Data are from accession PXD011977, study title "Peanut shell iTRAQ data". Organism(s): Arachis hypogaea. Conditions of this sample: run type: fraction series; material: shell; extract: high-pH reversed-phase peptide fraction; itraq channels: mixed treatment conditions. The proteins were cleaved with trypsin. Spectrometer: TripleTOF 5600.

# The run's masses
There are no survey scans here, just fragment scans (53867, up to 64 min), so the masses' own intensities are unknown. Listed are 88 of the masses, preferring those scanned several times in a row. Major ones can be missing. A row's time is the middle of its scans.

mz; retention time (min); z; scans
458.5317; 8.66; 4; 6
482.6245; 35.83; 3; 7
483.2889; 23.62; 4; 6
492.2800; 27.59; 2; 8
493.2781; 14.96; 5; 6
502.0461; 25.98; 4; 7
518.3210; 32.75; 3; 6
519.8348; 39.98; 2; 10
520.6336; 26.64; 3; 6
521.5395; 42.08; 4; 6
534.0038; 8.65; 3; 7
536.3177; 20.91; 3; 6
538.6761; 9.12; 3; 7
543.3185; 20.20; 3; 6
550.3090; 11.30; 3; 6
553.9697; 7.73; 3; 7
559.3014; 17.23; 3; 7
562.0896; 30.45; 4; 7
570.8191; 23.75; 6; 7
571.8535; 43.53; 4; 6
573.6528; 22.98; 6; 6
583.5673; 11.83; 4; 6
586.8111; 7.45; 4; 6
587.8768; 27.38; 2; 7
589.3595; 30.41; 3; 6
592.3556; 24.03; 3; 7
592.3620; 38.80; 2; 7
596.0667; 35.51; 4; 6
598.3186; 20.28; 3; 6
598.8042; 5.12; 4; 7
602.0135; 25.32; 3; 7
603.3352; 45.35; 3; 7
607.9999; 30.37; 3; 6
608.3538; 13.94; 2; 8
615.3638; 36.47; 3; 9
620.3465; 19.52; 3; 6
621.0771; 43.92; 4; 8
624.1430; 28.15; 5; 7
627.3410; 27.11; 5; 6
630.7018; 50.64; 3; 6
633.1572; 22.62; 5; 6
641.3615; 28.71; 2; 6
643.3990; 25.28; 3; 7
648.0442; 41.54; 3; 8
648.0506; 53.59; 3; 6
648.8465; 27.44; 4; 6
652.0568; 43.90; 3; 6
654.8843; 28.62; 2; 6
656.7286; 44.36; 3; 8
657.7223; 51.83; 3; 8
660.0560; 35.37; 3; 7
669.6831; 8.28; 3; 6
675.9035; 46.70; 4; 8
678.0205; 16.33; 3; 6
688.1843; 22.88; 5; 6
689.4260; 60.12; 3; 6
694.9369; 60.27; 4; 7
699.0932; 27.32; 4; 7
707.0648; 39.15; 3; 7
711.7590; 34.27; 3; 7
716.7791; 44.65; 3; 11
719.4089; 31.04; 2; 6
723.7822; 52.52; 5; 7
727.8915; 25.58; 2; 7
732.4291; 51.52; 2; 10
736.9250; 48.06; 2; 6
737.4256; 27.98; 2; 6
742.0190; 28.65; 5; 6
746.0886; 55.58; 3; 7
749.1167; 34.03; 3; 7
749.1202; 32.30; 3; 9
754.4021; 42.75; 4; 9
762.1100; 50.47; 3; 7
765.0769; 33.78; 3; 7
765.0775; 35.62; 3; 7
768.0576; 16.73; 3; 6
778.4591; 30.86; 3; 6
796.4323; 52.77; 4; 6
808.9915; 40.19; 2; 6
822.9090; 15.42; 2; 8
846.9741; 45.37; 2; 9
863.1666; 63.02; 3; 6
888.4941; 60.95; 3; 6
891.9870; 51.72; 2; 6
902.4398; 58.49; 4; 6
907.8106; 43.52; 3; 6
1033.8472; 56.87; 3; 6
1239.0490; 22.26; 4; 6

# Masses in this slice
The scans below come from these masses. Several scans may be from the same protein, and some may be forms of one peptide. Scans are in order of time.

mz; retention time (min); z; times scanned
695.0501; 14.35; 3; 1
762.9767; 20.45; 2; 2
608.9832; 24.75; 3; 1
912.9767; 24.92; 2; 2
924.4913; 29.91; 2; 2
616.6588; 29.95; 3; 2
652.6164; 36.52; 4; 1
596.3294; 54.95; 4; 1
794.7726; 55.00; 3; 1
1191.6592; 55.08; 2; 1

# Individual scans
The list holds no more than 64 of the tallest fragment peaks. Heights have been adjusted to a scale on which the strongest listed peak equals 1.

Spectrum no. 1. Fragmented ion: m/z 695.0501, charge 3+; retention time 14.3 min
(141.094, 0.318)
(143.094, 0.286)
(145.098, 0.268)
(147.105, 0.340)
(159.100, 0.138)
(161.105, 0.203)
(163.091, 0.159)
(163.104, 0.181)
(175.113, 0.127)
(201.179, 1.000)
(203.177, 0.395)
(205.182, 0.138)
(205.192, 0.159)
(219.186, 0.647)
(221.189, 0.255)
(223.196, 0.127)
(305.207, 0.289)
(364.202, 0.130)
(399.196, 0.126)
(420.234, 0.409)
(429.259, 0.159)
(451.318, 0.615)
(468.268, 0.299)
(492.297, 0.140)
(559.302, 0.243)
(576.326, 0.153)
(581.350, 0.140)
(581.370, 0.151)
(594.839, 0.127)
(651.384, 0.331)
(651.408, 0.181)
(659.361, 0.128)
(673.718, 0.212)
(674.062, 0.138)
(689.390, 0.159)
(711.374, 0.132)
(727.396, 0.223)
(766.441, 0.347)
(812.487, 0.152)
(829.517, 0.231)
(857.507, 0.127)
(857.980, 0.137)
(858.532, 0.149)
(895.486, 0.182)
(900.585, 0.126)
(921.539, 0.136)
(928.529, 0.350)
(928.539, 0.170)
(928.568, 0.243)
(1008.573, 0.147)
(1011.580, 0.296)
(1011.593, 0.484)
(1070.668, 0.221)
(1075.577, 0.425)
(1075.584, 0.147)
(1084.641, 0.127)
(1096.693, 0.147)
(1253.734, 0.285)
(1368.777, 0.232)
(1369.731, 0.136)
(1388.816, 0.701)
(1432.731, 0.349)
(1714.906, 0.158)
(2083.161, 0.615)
Likeliest peptide: (+304.21)-DRPALAM(+15.99)IEDAEK(+304.21) [secure]
Peak annotations: 451.318 (y(1)) | 420.234 (b(1)) | 1432.731 (b(10)) | 1011.580 (b(7)-CH4SO) | 829.517 (a(5)) | 727.396 (b(4)-NH3) | 673.718 (parent-CH4SO+++) | 651.408 (y(3)) | 928.539 (b(6)) | 429.259 (b(5)++) | 1075.584 (b(7)) | 364.202 (b(4)-NH3++) | 659.361 (b(9)++) | 594.839 (b(8)++) | 857.507 (b(5))

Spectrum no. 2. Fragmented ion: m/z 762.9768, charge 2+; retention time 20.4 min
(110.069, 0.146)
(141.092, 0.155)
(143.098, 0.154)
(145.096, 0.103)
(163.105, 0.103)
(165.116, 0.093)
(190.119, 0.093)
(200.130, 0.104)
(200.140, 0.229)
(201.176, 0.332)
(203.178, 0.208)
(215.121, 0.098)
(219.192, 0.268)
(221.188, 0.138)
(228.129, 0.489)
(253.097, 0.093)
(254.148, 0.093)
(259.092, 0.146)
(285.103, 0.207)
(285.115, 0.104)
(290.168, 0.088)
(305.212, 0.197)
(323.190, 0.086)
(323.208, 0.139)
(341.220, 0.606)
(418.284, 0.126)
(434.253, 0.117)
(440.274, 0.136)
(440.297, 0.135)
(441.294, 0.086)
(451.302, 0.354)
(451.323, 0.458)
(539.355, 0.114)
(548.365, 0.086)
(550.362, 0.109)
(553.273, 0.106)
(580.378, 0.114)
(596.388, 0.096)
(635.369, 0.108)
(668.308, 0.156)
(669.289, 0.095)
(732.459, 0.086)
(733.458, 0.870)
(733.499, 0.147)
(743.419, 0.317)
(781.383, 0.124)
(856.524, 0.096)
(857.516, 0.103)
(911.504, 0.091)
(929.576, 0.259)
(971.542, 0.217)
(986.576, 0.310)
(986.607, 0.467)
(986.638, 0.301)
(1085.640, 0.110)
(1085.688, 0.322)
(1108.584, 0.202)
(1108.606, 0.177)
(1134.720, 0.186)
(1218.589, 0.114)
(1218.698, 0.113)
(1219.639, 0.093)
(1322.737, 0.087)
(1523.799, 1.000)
Likeliest peptide: NILVVGPVPGQK(+304.21) [favoured]
Peak annotations: 733.458 (y(4)) | 341.220 (b(3)) | 986.607 (y(7)) | 451.323 (y(1)) | 1085.688 (y(8)) | 929.576 (y(6)) | 200.140 (a(2)) | 323.208 (b(3)-H2O) | 440.297 (b(4)) | 539.355 (b(5)) | 596.388 (b(6))

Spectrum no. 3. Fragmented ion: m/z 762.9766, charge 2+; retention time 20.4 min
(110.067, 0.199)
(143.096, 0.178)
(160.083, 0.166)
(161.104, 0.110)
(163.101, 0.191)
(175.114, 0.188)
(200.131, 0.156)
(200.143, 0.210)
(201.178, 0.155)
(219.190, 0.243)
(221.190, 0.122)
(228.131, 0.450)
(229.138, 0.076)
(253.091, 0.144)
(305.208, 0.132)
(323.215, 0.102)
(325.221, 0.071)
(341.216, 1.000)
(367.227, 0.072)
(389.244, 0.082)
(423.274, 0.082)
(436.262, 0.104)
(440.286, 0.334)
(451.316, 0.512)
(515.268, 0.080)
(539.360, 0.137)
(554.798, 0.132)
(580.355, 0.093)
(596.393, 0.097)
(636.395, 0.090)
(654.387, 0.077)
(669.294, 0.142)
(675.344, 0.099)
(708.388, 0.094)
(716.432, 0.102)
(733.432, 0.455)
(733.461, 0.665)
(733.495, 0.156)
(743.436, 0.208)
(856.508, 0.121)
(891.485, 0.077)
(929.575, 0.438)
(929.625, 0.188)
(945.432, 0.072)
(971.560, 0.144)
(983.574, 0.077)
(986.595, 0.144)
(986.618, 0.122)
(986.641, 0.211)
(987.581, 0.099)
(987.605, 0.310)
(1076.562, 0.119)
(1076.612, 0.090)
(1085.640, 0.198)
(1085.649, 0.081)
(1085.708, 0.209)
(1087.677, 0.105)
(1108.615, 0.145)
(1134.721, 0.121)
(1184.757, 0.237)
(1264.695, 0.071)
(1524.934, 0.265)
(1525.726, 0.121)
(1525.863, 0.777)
Likeliest peptide: NILVVGPVPGQK(+304.21) [secure]
Peak annotations: 341.216 (b(3)) | 733.461 (y(4)) | 451.316 (y(1)) | 228.131 (b(2)) | 929.575 (y(6)) | 440.286 (b(4)) | 1524.934 (parent) | 200.143 (a(2)) | 986.595 (y(7)) | 539.360 (b(5)) | 716.432 (y(4)-NH3) | 636.395 (y(3)) | 1085.649 (y(8))

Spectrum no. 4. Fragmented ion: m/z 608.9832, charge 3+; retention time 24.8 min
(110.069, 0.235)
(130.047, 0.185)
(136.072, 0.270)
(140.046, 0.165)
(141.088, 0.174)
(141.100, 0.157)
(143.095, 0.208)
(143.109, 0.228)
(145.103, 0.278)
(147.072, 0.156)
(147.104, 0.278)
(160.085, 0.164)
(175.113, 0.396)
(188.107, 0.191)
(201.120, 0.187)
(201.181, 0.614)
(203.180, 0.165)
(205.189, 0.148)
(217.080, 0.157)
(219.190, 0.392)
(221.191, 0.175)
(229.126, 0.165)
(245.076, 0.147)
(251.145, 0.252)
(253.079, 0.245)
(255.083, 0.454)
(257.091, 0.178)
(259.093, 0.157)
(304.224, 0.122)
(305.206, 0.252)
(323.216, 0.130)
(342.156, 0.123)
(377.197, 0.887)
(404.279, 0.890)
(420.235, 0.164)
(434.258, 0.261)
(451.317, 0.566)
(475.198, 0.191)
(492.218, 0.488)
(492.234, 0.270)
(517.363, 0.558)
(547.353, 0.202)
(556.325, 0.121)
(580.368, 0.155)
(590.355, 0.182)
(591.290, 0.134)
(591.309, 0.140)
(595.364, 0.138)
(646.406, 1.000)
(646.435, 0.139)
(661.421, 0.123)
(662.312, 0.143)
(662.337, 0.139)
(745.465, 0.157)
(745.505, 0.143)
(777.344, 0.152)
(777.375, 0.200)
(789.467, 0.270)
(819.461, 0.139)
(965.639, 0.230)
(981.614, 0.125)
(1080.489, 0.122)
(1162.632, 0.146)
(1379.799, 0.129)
Likeliest peptide: (+304.21)-VLEVSSEDAVN(+0.98)MAR [secure]
Peak annotations: 646.406 (b(3)) | 404.279 (b(1)) | 377.197 (y(3)) | 517.363 (b(2)) | 492.218 (y(4)) | 475.198 (y(4)-NH3) | 229.126 (y(2)-NH3) | 745.465 (b(4)) | 777.344 (y(7)) | 662.337 (y(6)) | 591.290 (y(5))

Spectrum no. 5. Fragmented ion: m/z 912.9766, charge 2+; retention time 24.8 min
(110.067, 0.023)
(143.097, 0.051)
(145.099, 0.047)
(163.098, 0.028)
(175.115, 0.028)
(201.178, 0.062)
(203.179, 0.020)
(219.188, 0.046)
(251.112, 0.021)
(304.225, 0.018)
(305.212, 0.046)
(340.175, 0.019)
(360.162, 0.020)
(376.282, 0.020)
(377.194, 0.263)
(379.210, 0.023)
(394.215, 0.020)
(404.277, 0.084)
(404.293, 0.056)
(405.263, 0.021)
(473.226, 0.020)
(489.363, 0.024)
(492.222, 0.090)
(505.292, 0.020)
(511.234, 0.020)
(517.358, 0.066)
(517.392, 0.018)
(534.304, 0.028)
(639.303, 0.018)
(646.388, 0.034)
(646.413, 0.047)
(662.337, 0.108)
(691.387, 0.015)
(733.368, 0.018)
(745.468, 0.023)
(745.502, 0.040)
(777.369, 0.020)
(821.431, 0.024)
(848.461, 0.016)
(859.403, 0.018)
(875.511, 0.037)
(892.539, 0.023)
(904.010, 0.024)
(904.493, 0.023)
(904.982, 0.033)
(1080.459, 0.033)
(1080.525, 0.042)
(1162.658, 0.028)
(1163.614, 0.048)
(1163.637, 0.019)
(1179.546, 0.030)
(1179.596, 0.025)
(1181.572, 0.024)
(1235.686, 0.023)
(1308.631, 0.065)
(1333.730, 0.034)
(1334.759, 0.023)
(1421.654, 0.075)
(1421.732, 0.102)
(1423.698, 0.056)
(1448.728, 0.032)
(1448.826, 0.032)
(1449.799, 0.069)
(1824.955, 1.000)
Same neutral mass as scan 4, in a different charge state and at about the same time. Recurring here: that scan's b(1), b(2), b(3), b(4), y(3), y(4) and y(6).
Likeliest peptide: (+304.21)-VLEVSSEDAVN(+0.98)MAR [secure]
Peak annotations: 377.194 (y(3)) | 662.337 (y(6)) | 492.222 (y(4)) | 404.277 (b(1)) | 1421.654 (y(13)) | 517.358 (b(2)) | 1163.614 (b(8)) | 646.413 (b(3)) | 305.212 (intact tag) | 1333.730 (b(10)) | 1080.459 (y(10)) | 1448.728 (b(11)) | 1179.546 (y(11)) | 489.363 (a(2)) | 745.468 (b(4)) | 376.282 (a(1)) | 777.369 (y(7))

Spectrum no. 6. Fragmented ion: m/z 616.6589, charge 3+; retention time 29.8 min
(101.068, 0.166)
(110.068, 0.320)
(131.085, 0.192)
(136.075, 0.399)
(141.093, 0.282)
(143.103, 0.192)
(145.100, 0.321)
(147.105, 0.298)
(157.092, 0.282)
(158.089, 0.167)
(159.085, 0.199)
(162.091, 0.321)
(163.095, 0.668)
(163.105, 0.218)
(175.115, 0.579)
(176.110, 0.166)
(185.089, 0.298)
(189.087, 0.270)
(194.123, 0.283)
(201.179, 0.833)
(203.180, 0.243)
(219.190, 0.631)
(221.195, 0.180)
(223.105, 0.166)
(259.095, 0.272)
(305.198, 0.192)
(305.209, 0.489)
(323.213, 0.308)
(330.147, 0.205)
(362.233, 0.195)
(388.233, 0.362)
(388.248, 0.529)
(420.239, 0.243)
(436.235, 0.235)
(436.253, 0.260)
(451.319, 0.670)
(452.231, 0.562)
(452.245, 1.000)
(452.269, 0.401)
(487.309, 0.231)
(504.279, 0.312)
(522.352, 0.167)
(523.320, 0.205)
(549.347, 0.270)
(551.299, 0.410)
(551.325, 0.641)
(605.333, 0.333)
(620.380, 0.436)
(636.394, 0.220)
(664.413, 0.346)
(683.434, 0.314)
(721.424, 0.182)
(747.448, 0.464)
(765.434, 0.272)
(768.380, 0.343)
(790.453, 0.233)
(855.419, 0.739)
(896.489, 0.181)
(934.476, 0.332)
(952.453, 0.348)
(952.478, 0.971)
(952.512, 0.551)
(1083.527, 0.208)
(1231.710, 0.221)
Likeliest peptide: (+304.21)-M(+15.99)VLTMPSYTSLER [secure]
Peak annotations: 452.245 (b(1)) | 952.478 (y(8)) | 855.419 (y(7)) | 551.325 (b(2)) | 747.448 (b(4)-H2O) | 136.075 (immonium Y) | 664.413 (b(3)) | 768.380 (y(6)) | 605.333 (y(5)) | 934.476 (y(8)-H2O) | 504.279 (y(4)) | 765.434 (b(4)) | 636.394 (a(3)) | 1083.527 (y(9)) | 330.147 (internal-TMP) | 523.320 (a(2)) | 896.489 (b(5))

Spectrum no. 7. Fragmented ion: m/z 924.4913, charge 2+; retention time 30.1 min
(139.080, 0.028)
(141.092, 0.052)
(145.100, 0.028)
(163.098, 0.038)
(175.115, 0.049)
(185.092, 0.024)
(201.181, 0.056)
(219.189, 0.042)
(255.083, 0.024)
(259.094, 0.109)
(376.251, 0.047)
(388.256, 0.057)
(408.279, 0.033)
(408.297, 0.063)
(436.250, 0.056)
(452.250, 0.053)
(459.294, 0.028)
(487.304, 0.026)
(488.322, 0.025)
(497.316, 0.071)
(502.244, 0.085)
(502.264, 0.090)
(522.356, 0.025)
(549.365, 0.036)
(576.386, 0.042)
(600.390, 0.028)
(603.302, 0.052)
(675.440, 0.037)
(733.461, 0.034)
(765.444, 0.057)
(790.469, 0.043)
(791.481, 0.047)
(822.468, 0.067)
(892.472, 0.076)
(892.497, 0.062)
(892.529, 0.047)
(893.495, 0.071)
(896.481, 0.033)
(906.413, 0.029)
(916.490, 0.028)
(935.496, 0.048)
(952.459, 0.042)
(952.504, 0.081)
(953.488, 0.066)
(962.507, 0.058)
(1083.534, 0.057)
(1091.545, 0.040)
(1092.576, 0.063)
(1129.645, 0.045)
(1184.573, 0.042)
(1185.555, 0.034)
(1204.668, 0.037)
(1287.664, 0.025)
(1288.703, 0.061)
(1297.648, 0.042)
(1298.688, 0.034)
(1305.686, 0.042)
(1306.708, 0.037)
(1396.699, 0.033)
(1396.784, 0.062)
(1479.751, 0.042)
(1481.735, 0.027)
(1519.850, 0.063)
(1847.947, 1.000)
The same neutral mass as scan 6, in a different charge state and at about the same time. Shared peaks include that scan's b(1), b(4), b(5), y(8) and y(9).
Likeliest peptide: (+304.21)-M(+15.99)VLTMPSYTSLER [probable]
Peak annotations: 1847.947 (parent) | 765.444 (b(4)) | 1083.534 (y(9)) | 452.250 (b(1)) | 952.459 (y(8)) | 1184.573 (y(10)) | 1297.648 (y(11)) | 896.481 (b(5)) | 1396.699 (y(12))

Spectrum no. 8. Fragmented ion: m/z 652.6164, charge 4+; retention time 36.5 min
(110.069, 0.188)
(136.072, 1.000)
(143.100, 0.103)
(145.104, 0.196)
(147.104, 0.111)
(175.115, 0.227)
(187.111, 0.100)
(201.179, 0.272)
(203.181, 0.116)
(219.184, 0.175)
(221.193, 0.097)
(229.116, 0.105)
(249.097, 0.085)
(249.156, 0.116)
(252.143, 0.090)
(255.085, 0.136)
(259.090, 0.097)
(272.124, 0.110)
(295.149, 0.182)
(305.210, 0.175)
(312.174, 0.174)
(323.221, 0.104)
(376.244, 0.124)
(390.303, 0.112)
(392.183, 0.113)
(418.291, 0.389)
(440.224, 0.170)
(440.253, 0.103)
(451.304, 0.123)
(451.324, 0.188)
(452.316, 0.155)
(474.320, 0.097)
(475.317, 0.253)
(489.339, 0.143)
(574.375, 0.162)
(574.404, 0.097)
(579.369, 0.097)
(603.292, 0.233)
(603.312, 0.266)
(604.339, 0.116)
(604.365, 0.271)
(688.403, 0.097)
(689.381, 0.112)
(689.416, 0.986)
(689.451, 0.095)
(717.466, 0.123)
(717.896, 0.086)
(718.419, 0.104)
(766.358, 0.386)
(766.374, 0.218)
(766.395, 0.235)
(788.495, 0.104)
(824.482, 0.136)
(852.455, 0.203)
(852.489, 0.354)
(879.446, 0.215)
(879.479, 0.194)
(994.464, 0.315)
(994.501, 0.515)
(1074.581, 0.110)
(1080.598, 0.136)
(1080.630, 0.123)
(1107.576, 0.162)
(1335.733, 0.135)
Likeliest peptide: (+304.21)-ALDLAGNDVVSFSANHLQK(+304.21) [probable]
Peak annotations: 604.365 (b(3)) | 110.069 (immonium H) | 451.324 (y(1)) | 1107.576 (y(18)-H2O++) | 489.339 (b(2)) | 1335.733 (y(9)) | 376.244 (b(1)) | 1074.581 (b(8)) | 788.495 (b(5)) | 579.369 (y(2)) | 717.896 (y(10)++)

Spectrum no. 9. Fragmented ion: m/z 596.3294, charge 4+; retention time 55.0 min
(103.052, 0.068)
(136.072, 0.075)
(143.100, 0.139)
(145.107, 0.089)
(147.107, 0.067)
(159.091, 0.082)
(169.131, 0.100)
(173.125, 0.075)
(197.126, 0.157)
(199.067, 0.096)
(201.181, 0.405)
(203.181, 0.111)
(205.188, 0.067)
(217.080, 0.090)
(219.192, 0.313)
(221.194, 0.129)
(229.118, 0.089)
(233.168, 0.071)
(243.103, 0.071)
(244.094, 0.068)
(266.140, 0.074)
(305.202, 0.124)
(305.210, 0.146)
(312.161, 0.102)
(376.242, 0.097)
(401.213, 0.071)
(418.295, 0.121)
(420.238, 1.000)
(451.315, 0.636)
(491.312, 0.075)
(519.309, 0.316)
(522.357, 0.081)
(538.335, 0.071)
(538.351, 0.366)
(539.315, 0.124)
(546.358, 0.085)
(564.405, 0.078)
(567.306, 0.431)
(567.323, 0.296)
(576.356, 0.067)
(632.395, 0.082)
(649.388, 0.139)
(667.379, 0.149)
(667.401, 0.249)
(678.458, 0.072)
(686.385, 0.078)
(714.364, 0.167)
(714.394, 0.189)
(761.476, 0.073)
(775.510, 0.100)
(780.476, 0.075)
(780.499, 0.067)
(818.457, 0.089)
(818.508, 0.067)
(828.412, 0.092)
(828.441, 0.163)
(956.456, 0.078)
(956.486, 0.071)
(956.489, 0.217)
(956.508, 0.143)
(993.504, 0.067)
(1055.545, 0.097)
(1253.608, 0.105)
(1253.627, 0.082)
Likeliest peptide: (+304.21)-DFFNQVESLAFLESK(+304.21) [secure]
Peak annotations: 420.238 (b(1)) | 451.315 (y(1)) | 567.306 (b(2)) | 538.351 (y(2)) | 667.401 (y(3)) | 714.364 (b(3)) | 305.210 (intact tag) | 649.388 (y(3)-H2O) | 539.315 (a(2)) | 1253.608 (b(8)-H2O) | 1055.545 (b(6)) | 828.412 (b(4)) | 686.385 (a(3)) | 780.476 (y(4)) | 956.486 (b(5))

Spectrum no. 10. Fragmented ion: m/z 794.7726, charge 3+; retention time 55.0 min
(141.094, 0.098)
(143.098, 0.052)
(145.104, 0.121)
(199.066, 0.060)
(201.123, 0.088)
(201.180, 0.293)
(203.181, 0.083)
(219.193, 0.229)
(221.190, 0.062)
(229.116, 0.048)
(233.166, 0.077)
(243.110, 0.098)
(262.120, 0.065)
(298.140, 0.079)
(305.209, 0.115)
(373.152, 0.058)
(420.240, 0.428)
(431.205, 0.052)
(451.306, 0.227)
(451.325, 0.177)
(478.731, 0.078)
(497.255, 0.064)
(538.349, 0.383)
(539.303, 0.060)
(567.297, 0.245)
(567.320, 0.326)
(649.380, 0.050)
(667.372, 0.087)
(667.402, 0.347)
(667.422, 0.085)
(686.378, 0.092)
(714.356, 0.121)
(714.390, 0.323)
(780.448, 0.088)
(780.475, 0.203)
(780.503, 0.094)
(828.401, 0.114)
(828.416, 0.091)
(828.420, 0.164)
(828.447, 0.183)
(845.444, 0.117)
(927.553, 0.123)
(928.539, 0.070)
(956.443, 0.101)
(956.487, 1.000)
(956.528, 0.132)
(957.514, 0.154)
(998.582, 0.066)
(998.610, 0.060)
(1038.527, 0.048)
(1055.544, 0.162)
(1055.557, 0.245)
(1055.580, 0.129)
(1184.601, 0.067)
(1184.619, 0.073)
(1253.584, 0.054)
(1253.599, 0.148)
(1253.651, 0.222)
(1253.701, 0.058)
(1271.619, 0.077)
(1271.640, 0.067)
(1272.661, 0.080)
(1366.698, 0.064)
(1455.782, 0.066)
Same neutral mass as scan 9, in a different charge state and at about the same time. The peaks in common include scan 9's b(2), b(4), b(5), b(6), y(1), y(2), y(3) and y(4).
Likeliest peptide: (+304.21)-DFFNQVESLAFLESK(+304.21) [secure]
Peak annotations: 956.487 (b(5)) | 420.240 (b(1)) | 538.349 (y(2)) | 667.402 (y(3)) | 714.390 (b(3)) | 567.297 (b(2)) | 780.475 (y(4)) | 451.325 (y(1)) | 828.420 (b(4)) | 1055.544 (b(6)) | 1253.599 (b(8)-H2O) | 927.553 (y(5)) | 243.110 (internal-NQ) | 686.378 (a(3)) | 201.123 (internal-SL) | 1271.619 (b(8)) | 1184.601 (b(7)) | 998.582 (y(6)) | 262.120 (internal-FN) | 1366.698 (b(9)-H2O) | 539.303 (a(2)) | 649.380 (y(3)-H2O) | 1038.527 (b(6)-NH3)

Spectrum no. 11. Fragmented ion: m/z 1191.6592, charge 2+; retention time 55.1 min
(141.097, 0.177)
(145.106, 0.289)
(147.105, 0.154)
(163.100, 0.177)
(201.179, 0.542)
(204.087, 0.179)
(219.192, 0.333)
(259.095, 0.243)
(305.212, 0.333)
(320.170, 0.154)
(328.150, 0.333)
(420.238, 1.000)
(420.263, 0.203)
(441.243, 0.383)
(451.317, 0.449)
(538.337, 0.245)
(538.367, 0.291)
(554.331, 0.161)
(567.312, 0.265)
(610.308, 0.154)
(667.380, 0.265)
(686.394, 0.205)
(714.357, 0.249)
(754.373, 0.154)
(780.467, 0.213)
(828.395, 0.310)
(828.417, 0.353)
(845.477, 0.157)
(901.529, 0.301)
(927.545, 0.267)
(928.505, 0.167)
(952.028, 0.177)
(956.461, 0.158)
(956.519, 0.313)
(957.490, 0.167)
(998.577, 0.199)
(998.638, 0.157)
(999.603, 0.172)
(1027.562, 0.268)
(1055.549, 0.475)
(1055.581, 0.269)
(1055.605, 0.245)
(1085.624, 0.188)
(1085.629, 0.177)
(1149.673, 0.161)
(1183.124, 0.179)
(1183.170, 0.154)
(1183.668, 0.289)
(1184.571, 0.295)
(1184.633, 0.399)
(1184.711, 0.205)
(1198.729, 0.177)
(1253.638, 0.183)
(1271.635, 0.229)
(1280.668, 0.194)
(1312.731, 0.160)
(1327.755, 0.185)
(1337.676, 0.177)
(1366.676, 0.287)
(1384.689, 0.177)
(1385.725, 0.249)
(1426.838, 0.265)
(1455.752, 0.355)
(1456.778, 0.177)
The same neutral mass as scan 10, in a different charge state and at about the same time. The peaks in common include scan 10's b(1), b(4), b(6), b(8), y(1), y(4), y(5) and y(6).
Likeliest peptide: (+304.21)-DFFNQVESLAFLESK(+304.21) [secure]
Peak annotations: 420.238 (b(1)) | 1055.549 (b(6)) | 451.317 (y(1)) | 1455.752 (b(10)) | 828.417 (b(4)) | 305.212 (intact tag) | 1184.571 (b(7)) | 1366.676 (b(9)-H2O) | 927.545 (y(5)) | 567.312 (b(2)) | 667.380 (y(3)) | 1271.635 (b(8)) | 780.467 (y(4)) | 686.394 (a(3)) | 998.577 (y(6)) | 1327.755 (y(9)) | 1183.124 (parent-NH3++) | 1384.689 (b(9)) | 956.461 (b(5))

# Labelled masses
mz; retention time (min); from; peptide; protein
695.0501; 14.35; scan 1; (+304.21)-DRPALAM(+15.99)IEDAEK(+304.21); Cysteine synthase (A0A444ZMJ6)
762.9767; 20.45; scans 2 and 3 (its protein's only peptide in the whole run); NILVVGPVPGQK(+304.21); petA (rests on one peptide)
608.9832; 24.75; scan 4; (+304.21)-VLEVSSEDAVN(+0.98)MAR; Cysteine synthase (A0A444ZMJ6)
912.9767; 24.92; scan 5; (+304.21)-VLEVSSEDAVN(+0.98)MAR; Cysteine synthase (A0A444ZMJ6)
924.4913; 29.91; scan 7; (+304.21)-M(+15.99)VLTMPSYTSLER; Cysteine synthase (A0A444ZMJ6)
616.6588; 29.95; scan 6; (+304.21)-M(+15.99)VLTMPSYTSLER; Cysteine synthase (A0A444ZMJ6)
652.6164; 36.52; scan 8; (+304.21)-ALDLAGNDVVSFSANHLQK(+304.21); Dolichyl-diphosphooligosaccharide--protein glycosyltransferase subunit 2 (A0A445EFV7)
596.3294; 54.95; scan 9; (+304.21)-DFFNQVESLAFLESK(+304.21); Dolichyl-diphosphooligosaccharide--protein glycosyltransferase subunit 2 (A0A445EFV7)
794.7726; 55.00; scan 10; (+304.21)-DFFNQVESLAFLESK(+304.21); Dolichyl-diphosphooligosaccharide--protein glycosyltransferase subunit 2 (A0A445EFV7)
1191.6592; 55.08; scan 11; (+304.21)-DFFNQVESLAFLESK(+304.21); Dolichyl-diphosphooligosaccharide--protein glycosyltransferase subunit 2 (A0A445EFV7)

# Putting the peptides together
- Scans 1, 4, 5, 6 and 7: 3 peptides of Cysteine synthase (Ahy_B04g072149, A0A444ZMJ6). These scans cover residues 102-114, 148-160 and 302-315 of its 383 residues.
- Scans 8, 9, 10 and 11: 2 peptides of Dolichyl-diphosphooligosaccharide--protein glycosyltransferase subunit 2 (Ahy_A02g009127, A0A445EFV7). These scans cover residues 300-314 and 490-508 of its 736 residues.